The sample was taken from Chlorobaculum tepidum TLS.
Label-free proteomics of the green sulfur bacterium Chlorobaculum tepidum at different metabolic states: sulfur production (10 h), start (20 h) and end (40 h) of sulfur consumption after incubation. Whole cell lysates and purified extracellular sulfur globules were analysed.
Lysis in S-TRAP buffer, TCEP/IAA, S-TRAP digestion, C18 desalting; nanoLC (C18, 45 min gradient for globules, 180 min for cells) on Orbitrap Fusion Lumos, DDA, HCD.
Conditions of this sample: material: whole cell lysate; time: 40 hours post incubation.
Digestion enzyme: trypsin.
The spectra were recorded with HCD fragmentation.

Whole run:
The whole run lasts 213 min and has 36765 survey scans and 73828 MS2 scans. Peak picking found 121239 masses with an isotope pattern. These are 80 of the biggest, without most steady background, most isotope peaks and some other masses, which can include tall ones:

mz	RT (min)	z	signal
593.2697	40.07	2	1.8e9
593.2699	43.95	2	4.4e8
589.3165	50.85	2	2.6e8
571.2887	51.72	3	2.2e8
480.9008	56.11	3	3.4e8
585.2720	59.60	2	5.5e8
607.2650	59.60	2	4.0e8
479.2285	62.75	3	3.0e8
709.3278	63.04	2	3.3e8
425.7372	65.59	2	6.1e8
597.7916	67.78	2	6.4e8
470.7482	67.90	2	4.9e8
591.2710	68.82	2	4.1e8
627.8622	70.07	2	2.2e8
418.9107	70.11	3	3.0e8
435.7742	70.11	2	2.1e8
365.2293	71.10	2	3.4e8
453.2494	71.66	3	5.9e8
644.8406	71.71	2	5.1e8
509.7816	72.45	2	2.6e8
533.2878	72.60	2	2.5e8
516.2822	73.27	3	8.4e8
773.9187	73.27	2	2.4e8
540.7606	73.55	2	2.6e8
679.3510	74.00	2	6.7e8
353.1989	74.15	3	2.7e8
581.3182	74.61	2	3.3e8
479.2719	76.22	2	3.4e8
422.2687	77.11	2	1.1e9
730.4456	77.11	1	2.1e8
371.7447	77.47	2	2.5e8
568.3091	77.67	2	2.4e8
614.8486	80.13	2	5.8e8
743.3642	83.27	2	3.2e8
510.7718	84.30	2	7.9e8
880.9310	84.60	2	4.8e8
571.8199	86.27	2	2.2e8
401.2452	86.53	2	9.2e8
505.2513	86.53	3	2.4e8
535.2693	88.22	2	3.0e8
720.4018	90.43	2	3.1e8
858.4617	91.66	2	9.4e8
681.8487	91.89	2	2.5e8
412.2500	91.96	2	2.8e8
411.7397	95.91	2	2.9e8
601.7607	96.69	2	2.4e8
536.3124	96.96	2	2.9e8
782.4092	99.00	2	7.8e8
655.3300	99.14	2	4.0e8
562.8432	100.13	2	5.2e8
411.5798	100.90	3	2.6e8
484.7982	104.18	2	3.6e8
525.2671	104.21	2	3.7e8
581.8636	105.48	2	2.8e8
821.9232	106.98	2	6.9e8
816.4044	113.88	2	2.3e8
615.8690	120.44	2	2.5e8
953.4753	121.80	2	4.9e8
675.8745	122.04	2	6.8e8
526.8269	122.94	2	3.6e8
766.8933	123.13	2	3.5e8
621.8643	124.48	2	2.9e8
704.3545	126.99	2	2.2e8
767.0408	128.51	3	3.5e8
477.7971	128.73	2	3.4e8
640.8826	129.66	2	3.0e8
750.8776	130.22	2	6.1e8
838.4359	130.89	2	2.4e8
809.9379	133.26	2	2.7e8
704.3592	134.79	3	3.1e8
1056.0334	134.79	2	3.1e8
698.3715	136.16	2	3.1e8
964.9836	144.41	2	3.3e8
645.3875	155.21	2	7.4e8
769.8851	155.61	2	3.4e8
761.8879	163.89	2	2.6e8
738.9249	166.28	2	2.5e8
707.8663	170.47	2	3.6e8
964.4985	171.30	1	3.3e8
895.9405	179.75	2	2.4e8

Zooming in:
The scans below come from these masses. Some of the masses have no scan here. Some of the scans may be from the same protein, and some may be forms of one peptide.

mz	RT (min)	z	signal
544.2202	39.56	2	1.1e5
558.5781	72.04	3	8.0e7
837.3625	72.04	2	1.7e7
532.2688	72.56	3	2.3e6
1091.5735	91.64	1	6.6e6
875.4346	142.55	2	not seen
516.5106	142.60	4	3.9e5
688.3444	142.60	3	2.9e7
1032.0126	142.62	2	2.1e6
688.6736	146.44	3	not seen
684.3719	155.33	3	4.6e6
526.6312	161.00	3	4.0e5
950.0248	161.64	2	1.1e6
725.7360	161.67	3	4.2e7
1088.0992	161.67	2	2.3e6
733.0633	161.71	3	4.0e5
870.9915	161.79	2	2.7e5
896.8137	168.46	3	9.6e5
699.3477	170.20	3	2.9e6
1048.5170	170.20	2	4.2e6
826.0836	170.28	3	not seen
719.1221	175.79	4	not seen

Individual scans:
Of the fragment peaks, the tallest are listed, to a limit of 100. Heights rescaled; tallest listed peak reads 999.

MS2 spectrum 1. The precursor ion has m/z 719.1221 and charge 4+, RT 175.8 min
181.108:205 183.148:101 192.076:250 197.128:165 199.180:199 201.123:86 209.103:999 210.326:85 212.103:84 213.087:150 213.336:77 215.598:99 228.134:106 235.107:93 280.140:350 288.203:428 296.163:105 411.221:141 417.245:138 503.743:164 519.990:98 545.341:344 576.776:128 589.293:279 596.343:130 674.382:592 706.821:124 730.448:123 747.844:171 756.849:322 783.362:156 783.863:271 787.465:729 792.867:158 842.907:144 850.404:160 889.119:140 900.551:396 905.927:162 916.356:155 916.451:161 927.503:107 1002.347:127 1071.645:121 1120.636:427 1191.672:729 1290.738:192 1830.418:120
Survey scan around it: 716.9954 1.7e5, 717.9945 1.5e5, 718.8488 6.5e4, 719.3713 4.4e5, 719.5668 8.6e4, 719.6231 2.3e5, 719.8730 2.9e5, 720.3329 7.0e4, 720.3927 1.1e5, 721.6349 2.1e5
Sequences that fit:
1. AHASTEGITHFMQTAVAGYLIEKELR, 99%
Assignments: a2 181.108, b2 209.103, internal VAG 228.134, b3 280.140, y2 288.203, y3 417.245, y4 545.341, b11++ 576.776, y10++ 596.343, y5 674.382, b14-H2O++ 747.844, b14++ 756.849, b15-H2O++ 783.362, b15-H2O++ 13C 783.863, y6 787.465, b9-H2O 850.404, y24+++ 889.119, y7 900.551, b18++ 905.927, y9 1120.636, y10 1191.672, y11 1290.738

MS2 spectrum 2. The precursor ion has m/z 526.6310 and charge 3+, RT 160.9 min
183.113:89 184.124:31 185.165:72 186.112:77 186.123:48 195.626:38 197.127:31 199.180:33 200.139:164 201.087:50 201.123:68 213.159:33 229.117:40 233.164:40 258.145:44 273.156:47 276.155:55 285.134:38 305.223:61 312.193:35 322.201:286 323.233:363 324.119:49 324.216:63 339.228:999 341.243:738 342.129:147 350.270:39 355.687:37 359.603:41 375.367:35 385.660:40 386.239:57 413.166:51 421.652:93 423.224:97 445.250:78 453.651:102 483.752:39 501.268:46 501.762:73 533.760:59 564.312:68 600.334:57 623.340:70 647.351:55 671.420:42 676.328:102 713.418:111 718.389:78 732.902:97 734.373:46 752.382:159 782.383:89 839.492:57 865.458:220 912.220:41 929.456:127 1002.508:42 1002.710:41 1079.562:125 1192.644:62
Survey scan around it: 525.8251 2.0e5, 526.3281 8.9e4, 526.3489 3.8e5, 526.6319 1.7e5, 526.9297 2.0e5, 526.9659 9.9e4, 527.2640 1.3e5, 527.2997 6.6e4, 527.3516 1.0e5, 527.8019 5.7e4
Sequences that fit:
1. ISGKIDVLESLFEK, 99%
Assignments: b2-H2O 183.113, b2 201.123, b3 258.145, internal SGK 273.156, y2 276.155, b4 386.239, y3 423.224, y5 623.340, b7 713.418, y13++ 732.902, y6-H2O 734.373, y6 752.382, y7 865.458, y9 1079.562, y10 1192.644

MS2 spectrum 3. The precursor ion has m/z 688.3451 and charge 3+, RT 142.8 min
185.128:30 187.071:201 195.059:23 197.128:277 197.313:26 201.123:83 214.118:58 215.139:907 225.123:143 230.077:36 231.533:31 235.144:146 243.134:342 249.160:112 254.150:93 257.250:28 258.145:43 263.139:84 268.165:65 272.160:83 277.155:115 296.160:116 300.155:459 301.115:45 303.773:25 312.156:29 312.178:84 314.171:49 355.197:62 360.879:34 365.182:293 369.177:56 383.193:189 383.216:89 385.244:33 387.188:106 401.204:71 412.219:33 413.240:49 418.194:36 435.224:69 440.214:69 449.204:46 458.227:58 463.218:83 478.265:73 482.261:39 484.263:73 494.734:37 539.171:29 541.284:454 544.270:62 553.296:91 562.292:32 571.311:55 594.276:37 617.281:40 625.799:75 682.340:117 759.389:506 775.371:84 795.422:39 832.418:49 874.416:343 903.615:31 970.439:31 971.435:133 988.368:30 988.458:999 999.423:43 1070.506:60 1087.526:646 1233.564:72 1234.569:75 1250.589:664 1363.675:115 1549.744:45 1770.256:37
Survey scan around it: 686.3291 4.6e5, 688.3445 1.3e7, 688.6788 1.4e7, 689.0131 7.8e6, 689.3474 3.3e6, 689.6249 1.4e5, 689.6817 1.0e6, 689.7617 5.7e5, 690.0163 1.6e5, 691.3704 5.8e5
Sequences that fit:
1. ELASLGEIYVNDAFGTAHR, 99%
Assignments: internal LA 185.128, internal GE 187.071, internal SL 201.123, internal VN 214.118, a2 215.139, b2-H2O 225.123, internal ND 230.077, internal YV-CO 235.144, b2 243.134, internal IY-CO 249.160, internal LAS-H2O 254.150, internal SLG 258.145, internal YV 263.139, internal LAS 272.160, internal IY 277.155, b3-H2O 296.160, internal LGE 300.155, internal NDA 301.115, y2 312.178, b3 314.171, b4-H2O 383.193, y3 383.216, internal LASL 385.244, internal SLGE 387.188, b4 401.204, internal LGEI 413.240, internal GEIY 463.218, y4 484.263, y9++ 494.734, y5 541.284, y10++ 544.270, b6-H2O 553.296, b6 571.311, y11-NH3++ 617.281, y11++ 625.799, y12++ 682.340, y7 759.389, y14++ 775.371, b8-H2O 795.422, y8 874.416, y9-H2O 970.439, y9-NH3 971.435, y9 988.458, y10-NH3 1070.506, y10 1087.526, y11-NH3 1233.564, y11-NH3 13C 1234.569, y11 1250.589, y12 1363.675, y14 1549.744

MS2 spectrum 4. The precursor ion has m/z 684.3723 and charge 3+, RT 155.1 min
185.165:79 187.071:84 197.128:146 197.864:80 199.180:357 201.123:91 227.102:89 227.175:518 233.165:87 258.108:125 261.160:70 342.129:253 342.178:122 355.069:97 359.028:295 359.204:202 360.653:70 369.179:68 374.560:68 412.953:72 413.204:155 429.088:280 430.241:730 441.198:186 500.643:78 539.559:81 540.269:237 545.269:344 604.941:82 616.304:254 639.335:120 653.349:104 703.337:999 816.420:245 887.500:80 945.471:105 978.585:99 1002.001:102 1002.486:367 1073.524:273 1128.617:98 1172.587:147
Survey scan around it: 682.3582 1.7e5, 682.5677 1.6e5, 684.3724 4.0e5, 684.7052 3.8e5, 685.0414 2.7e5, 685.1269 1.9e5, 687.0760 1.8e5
Sequences that fit:
1. LLLPEDVVVAGEISADAPSR, 99%
Assignments: internal GE 187.071, a2 199.180, internal IS 201.123, internal PE 227.102, b2 227.175, internal AGE 258.108, internal PED 342.129, y3-NH3 342.178, y3 359.204, y4 430.241, internal PEDV 441.198, internal PEDVV 540.269, y5 545.269, y6 616.304, internal PEDVVV 639.335, y7 703.337, y8 816.420, y9 945.471, b9 978.585, y10 1002.486, y11 1073.524, y12 1172.587

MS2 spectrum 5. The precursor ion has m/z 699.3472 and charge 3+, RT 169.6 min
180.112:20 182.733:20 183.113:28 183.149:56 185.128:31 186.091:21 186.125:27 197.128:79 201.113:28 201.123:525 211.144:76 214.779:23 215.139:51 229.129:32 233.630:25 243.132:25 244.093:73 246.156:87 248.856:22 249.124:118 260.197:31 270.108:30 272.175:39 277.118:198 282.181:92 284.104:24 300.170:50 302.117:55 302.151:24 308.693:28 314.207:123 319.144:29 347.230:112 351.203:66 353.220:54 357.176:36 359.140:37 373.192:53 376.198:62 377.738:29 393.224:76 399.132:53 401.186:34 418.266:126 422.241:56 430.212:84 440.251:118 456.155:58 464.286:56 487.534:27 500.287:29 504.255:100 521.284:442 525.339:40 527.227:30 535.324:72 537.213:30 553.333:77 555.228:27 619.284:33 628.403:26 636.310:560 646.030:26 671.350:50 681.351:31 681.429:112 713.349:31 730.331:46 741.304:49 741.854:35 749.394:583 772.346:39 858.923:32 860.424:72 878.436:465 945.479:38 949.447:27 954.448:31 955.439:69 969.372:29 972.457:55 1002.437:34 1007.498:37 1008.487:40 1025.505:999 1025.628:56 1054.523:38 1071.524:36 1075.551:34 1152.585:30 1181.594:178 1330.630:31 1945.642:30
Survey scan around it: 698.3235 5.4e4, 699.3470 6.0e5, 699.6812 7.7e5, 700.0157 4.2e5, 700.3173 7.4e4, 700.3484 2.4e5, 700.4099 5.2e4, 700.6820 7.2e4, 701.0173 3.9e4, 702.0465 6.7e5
Sequences that fit:
1. TVLWNGPM[Oxidation]GVFEIDQFAR, 99%
Assignments: b2-H2O 183.113, b2 201.123, internal EI-CO 215.139, y2-NH3 229.129, internal EI 243.132, internal DQ 244.093, y2 246.156, internal FE-CO 249.124, internal LW-CO 272.175, internal FE 277.118, internal LW 300.170, internal GPM[Oxidation] 302.117, b3 314.207, internal IDQ 357.176, internal GPM[Oxidation]G 359.140, y3-NH3 376.198, y3 393.224, internal PM[Oxidation]GV 401.186, b4 500.287, y4-NH3 504.255, y4 521.284, y5-NH3 619.284, y5 636.310, b6 671.350, y12-CH4SO++ 681.351, y12++ 713.349, y13++ 741.854, y6 749.394, y7-H2O 860.424, y7 878.436, b9-H2O 954.448, b9-NH3 955.439, b9 972.457, y8-H2O 1007.498, y8-NH3 1008.487, y8 1025.505, b10 1071.524, y10 1181.594

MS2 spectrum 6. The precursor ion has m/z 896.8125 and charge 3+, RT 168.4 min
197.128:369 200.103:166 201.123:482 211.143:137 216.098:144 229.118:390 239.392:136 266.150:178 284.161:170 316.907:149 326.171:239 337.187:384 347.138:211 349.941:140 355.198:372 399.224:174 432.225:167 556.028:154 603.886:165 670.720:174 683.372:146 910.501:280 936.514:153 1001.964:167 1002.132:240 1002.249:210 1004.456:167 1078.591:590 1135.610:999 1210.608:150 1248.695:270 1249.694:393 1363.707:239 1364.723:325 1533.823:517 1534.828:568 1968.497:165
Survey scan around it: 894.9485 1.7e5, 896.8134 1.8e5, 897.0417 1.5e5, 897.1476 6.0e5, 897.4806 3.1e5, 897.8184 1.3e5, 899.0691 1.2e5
Sequences that fit:
1. VEPVSAISAGMIGLDIGPATIETYRK, 90%
Assignments: internal PV 197.128, a2 201.123, internal SAG 216.098, b2 229.118, internal PVS-H2O 266.150, internal PVS 284.161, b3 326.171, internal SAGM 347.138, internal PVSA 355.198, internal IGLD 399.224, y7 910.501, y9 1078.591, y10 1135.610, y11 1248.695, y11 13C 1249.694, y12 1363.707, y14 1533.823, y14 13C 1534.828

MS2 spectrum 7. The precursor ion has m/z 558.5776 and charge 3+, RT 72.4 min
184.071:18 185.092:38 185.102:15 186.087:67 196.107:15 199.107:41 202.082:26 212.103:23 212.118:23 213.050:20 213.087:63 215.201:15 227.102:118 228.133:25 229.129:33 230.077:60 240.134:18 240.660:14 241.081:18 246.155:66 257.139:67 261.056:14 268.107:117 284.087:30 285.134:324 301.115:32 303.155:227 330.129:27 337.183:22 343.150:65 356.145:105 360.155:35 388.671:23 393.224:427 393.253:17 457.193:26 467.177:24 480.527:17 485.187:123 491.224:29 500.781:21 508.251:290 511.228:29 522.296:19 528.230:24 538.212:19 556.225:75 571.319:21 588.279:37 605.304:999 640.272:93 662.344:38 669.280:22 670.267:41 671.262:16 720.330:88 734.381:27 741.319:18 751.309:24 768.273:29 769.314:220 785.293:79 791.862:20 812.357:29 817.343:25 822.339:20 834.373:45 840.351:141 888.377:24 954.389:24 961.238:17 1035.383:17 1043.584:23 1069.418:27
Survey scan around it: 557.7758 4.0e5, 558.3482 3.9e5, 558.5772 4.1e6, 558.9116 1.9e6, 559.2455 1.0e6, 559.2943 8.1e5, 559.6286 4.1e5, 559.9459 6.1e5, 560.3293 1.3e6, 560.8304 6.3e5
Sequences that fit:
1. FHPEEEANDPDFAR, 99%
Assignments: internal DP-CO 185.092, internal AN 186.087, internal PE-CO 199.107, internal ND-CO 202.082, internal DP 213.087, internal PE 227.102, y2-NH3 229.129, internal ND 230.077, y2 246.155, a2 257.139, b2 285.134, internal AND 301.115, y5++ 303.155, internal EEA 330.129, internal PEE 356.145, internal PDF 360.155, y3 393.224, internal PEEE 485.187, y4-NH3 491.224, y4 508.251, b4 511.228, internal PEEEA 556.225, y5-NH3 588.279, y5 605.304, b5 640.272, internal PEEEAN 670.267, y6 720.330, a6 741.319, b6-H2O 751.309, b6 769.314, a7 812.357, y7-NH3 817.343, b7-H2O 822.339, y7 834.373, b7 840.351, y8-NH3 888.377, b8 954.389, b9 1069.418

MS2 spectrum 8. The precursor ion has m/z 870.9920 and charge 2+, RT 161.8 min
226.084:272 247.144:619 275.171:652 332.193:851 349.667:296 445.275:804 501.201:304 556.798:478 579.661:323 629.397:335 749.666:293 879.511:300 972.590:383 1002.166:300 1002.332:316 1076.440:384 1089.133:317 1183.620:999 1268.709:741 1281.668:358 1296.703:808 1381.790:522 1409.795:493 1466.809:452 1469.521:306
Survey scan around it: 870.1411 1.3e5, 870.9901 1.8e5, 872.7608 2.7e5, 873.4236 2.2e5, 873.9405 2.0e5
Sequences that fit:
1. ALNDAQRPFVAILGGAK, 90%
Assignments: internal FV 247.144, y3 275.171, y4 332.193, y5 445.275, b10++ 556.798, y7 629.397, y10 972.590, b11 1183.620, a12 1268.709, b12 1296.703, a13 1381.790, b13 1409.795, b14 1466.809

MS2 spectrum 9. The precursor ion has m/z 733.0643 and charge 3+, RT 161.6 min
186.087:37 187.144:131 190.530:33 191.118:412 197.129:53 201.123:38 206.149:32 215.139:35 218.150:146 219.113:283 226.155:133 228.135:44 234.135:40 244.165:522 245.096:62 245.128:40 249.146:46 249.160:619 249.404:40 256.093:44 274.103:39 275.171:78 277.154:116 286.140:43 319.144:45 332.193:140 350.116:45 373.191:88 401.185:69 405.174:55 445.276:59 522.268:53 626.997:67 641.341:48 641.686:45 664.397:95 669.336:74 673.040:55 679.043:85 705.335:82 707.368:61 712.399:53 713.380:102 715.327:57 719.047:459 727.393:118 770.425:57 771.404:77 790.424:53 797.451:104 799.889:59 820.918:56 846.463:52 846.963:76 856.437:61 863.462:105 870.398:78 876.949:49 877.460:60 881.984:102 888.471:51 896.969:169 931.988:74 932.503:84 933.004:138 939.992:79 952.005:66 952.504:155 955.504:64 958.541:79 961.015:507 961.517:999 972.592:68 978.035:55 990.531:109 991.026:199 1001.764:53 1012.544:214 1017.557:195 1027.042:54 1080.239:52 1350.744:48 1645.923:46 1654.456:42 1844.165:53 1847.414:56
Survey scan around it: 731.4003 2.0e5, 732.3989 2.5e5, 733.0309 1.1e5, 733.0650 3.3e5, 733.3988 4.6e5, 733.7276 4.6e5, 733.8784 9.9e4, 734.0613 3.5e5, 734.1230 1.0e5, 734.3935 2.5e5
Compared with scan 8, this peptide measures about 456.20 Da heavier. The peaks in common include that scan's y3, y4, y5 and y10.
Sequences that fit:
1. YLGTALNDAQRPFVAILGGAK with a sodium ion in place of a proton (+21.982 Da) (unlocalised), 90%
Assignments: internal GGA 186.087, y2-NH3 201.123, y2 218.150, internal LGG 228.135, a2 249.160, y3 275.171, b2 277.154, y4 332.193, y5 445.276, y13++ 664.397, p-NH3+++ 727.393, y16++ 846.463, y16++ 13C 846.963, b8 870.398, b16++ 876.949, y17++ 881.984, y18++ 932.503, y18++ 13C 933.004, y19-H2O++ 952.005, y19-NH3++ 952.504, y19++ 961.015, y19++ 13C 961.517, y10 972.592, b19++ 990.531, b19++ 13C 991.026, y20++ 1017.557

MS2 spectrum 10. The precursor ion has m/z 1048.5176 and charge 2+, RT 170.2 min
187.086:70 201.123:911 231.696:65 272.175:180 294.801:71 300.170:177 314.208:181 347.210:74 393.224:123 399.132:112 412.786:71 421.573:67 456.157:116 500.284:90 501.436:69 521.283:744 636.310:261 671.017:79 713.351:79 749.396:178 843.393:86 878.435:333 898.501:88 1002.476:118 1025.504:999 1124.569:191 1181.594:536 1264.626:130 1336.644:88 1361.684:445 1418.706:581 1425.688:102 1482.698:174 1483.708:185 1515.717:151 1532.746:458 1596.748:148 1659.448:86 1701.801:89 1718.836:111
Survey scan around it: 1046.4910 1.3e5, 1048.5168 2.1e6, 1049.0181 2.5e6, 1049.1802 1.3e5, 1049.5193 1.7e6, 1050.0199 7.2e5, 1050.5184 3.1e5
Same neutral mass as scan 5, at another charge. The peaks in common include that scan's y3, y4, y5, y6, y7, y8, y10 and y12++.
Sequences that fit:
1. TVLWNGPM[Oxidation]GVFEIDQFAR, 99%
Assignments: b2 201.123, internal LW-CO 272.175, internal LW 300.170, b3 314.208, y3 393.224, b4 500.284, y4 521.283, y5 636.310, y12++ 713.351, y6 749.396, y7 878.435, y8 1025.504, y9 1124.569, y10 1181.594, y11-CH4SO 1264.626, y12-CH4SO 1361.684, y13-CH4SO 1418.706, y12 1425.688, y13 1482.698, y13 13C 1483.708, y14-CH4SO 1532.746, y14 1596.748, y15-CH4SO 1718.836

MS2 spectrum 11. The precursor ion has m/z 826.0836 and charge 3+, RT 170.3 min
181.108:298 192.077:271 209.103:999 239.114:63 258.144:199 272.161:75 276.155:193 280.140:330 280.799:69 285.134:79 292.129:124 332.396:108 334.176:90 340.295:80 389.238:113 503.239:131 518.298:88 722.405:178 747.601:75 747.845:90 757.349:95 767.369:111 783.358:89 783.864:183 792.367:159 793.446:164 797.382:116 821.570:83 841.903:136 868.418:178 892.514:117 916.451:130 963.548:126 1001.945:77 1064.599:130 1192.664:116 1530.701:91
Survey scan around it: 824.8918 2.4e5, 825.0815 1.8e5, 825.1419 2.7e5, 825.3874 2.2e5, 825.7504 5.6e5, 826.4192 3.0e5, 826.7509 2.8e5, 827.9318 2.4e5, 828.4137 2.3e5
Sequences that fit:
1. AHASTEGITHFMQTAVAGYLIEK isolated at M+1, 99%
Assignments: a2 181.108, b2 209.103, internal TH 239.114, y2-H2O 258.144, internal GIT 272.161, y2 276.155, b3 280.140, internal HF 285.134, internal AGY 292.129, internal GYL 334.176, y3 389.238, b10++ 503.239, y6 722.405, b14-H2O++ 747.845, b8 767.369, b15-H2O++ 783.358, b15-H2O++ 13C 783.864, b15++ 792.367, y7 793.446, b16++ 841.903, b9 868.418, y8 892.514, y9 963.548, y10 1064.599, y11 1192.664

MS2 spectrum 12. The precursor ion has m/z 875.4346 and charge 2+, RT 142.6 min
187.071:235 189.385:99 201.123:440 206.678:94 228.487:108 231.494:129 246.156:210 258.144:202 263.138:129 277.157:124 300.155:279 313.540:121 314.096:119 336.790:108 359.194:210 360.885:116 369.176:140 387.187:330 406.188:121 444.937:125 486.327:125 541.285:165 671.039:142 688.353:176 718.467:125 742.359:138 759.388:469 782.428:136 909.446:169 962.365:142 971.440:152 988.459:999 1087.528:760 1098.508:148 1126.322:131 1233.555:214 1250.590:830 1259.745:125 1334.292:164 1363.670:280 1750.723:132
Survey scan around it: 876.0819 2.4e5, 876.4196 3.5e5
Against scan 3, this peptide measures about 313.16 Da lighter. The peaks in common include that scan's y5, y7, y9, y10, y11 and y12. Moved by the same mass: scan 3's b6 to 258.144 (b3 here).
Sequences that fit:
1. SLGEIYVNDAFGTAHR, 99%
Assignments: internal GE 187.071, b2 201.123, b3 258.144, internal YV 263.138, internal IY 277.157, internal LGE 300.155, a4 359.194, b4-H2O 369.176, b4 387.187, y5 541.285, y6 688.353, y7-NH3 742.359, y7 759.388, y9-NH3 971.440, y9 988.459, y10 1087.528, y11-NH3 1233.555, y11 1250.590, y12 1363.670

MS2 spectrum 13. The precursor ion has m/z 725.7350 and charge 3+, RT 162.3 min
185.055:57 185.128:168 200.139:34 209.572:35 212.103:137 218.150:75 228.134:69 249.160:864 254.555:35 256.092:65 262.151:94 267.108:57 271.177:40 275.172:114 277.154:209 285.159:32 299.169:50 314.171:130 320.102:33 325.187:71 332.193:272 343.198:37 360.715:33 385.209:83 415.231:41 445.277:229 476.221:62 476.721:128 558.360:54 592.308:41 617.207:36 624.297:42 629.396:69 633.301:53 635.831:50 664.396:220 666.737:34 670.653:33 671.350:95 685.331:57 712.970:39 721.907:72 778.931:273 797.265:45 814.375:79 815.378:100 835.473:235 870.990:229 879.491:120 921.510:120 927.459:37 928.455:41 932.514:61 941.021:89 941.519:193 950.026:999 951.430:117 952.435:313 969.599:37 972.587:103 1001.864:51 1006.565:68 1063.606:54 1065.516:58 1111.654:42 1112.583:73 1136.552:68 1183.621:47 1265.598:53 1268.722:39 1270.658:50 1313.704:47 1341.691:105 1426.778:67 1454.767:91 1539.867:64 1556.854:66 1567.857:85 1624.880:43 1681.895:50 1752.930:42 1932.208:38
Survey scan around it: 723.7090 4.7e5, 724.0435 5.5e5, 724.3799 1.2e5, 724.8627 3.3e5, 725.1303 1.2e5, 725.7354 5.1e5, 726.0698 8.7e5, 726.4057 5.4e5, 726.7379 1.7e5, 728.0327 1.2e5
Against scan 9, this peptide measures about 21.99 Da lighter. Recurring here: that scan's b2, y2, y3, y4, y5, y10 and y13++. Shifted by that mass, divided by the ion's charge: that scan's y16++ to 835.473, y17++ to 870.990, y18++ to 921.510, y19++ to 950.026, y20++ to 1006.565.
Sequences that fit:
1. YLGTALNDAQRPFVAILGGAK, 99%
Assignments: internal AL 185.128, y2-H2O 200.139, y2 218.150, internal LN 228.134, a2 249.160, y3 275.172, b2 277.154, internal ALN 299.169, y4 332.193, internal LGTA 343.198, internal PFVA 415.231, y5 445.277, y6 558.360, y7 629.396, y13++ 664.396, y14++ 721.907, y15++ 778.931, y16++ 835.473, y17++ 870.990, y18++ 921.510, y19-H2O++ 941.021, y19-NH3++ 941.519, y19++ 950.026, y10 972.587, y20++ 1006.565, y11-NH3 1111.654, y15 1556.854

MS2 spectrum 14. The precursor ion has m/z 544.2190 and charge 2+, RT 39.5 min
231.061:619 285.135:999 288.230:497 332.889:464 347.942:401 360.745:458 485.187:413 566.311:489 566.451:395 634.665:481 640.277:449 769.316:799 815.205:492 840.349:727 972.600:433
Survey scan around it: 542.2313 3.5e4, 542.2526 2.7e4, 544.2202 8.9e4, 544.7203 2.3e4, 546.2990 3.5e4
Against scan 7, this peptide measures about 586.29 Da lighter. Shared peaks include scan 7's b2, b5, b6 and b7.
Sequences that fit:
1. FHPEEEAND, 99%
Assignments: y2-NH3 231.061, b2 285.135, internal PEEE 485.187, b5 640.277, b6 769.316, b7 840.349

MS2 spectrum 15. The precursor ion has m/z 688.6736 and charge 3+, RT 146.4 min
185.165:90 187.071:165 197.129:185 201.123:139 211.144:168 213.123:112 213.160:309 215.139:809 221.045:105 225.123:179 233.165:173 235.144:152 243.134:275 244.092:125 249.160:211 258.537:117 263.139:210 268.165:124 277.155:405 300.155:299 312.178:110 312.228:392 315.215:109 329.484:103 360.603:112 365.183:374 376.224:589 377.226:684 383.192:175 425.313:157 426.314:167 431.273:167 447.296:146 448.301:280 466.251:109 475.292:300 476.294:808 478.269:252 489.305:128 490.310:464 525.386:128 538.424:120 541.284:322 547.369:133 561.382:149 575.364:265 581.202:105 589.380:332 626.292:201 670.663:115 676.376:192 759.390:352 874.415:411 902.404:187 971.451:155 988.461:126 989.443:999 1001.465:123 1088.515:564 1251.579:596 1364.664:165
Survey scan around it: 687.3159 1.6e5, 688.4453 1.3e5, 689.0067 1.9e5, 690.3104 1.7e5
Relative to scan 3, this peptide measures about 0.99 Da heavier. Recurring here: that scan's b2, y2, y5, y7 and y8. Moved by the same mass, divided by the ion's charge: scan 3's y9 to 989.443, y10 to 1088.515, y11 to 1251.579, y11++ to 626.292, y12 to 1364.664.
Sequences that fit:
1. ELASLGEIYVN[Deamidated]DAFGTAHR, 98%
Assignments: a2 215.139, b2-H2O 225.123, b2 243.134, internal LGE 300.155, y2 312.178, internal IYV 376.224, b4-H2O 383.192, y4-H2O 466.251, y5 541.284, y11++ 626.292, y7 759.390, y8 874.415, y9 989.443, y10 1088.515, y11 1251.579, y12 1364.664

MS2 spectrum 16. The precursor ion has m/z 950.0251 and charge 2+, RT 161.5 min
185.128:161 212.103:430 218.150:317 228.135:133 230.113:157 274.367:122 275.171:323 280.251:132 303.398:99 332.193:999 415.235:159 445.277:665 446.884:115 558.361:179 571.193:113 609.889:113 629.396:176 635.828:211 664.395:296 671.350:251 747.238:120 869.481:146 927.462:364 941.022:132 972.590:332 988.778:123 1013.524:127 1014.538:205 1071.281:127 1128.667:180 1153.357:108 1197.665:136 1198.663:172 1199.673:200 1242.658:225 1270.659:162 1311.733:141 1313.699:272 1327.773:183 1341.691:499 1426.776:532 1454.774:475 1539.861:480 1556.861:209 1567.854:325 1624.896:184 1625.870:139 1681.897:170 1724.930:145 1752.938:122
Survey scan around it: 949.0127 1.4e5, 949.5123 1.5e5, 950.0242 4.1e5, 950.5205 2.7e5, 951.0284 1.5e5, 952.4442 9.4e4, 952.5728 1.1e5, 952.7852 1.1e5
Relative to scan 8, the neutral mass is about 158.07 Da heavier. Recurring here: that scan's y3, y4, y5, y7 and y10. Moved by the same mass, divided by the ion's charge: that scan's b10++ to 635.828 (b12++ here), b11 to 1341.691 (b13 here), b12 to 1454.774 (b14 here), b13 to 1567.854 (b15 here), b14 to 1624.896 (b16 here).
Sequences that fit:
1. GTALNDAQRPFVAILGGAK, 99%
Assignments: internal AL 185.128, b3-H2O 212.103, y2 218.150, internal LN 228.135, b3 230.113, y3 275.171, y4 332.193, internal PFVA 415.235, y5 445.277, y6 558.361, y7 629.396, b12++ 635.828, y13++ 664.395, b13++ 671.350, b9 927.462, p-H2O++ 941.022, y10 972.590, a12 1242.658, b12 1270.659, a13 1313.699, y13 1327.773, b13 1341.691, a14 1426.776, b14 1454.774, a15 1539.861, y15 1556.861, b15 1567.854, b16 1624.896, b17 1681.897, b18 1752.938

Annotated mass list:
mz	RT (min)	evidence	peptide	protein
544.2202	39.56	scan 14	FHPEEEAND	pgk
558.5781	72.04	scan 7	FHPEEEANDPDFAR	pgk
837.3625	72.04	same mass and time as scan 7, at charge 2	FHPEEEANDPDFAR	pgk
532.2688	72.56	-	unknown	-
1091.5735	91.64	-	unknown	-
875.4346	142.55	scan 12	SLGEIYVNDAFGTAHR	pgk
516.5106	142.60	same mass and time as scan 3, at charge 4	ELASLGEIYVNDAFGTAHR	pgk
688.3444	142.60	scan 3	ELASLGEIYVNDAFGTAHR	pgk
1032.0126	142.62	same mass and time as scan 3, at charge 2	ELASLGEIYVNDAFGTAHR	pgk
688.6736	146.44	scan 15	ELASLGEIYVN[Deamidated]DAFGTAHR	pgk
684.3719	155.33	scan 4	LLLPEDVVVAGEISADAPSR	pgk
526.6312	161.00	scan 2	ISGKIDVLESLFEK	pgk
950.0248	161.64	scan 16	GTALNDAQRPFVAILGGAK	pgk
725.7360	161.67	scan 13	YLGTALNDAQRPFVAILGGAK	pgk
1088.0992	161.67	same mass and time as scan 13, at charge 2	YLGTALNDAQRPFVAILGGAK	pgk
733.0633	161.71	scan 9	YLGTALNDAQRPFVAILGGAK, carrying a sodium ion in place of a proton (+21.982 Da) at an undetermined site	pgk
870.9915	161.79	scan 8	ALNDAQRPFVAILGGAK	pgk
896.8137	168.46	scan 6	VEPVSAISAGMIGLDIGPATIETYRK	pgk
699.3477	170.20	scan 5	TVLWNGPM[Oxidation]GVFEIDQFAR	pgk
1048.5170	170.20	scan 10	TVLWNGPM[Oxidation]GVFEIDQFAR	pgk
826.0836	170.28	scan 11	AHASTEGITHFMQTAVAGYLIEK isolated at M+1	pgk
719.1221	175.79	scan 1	AHASTEGITHFMQTAVAGYLIEKELR	pgk

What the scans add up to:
- Scans 1, 2, 3, 4, 5, 6, 7, 8, 9, 10, 11, 12, 13, 14, 15 and 16: 13 peptides of Phosphoglycerate kinase (pgk, Q8KAE1). These scans cover residues 120-213, 262-307 and 314-331 of its 397 residues.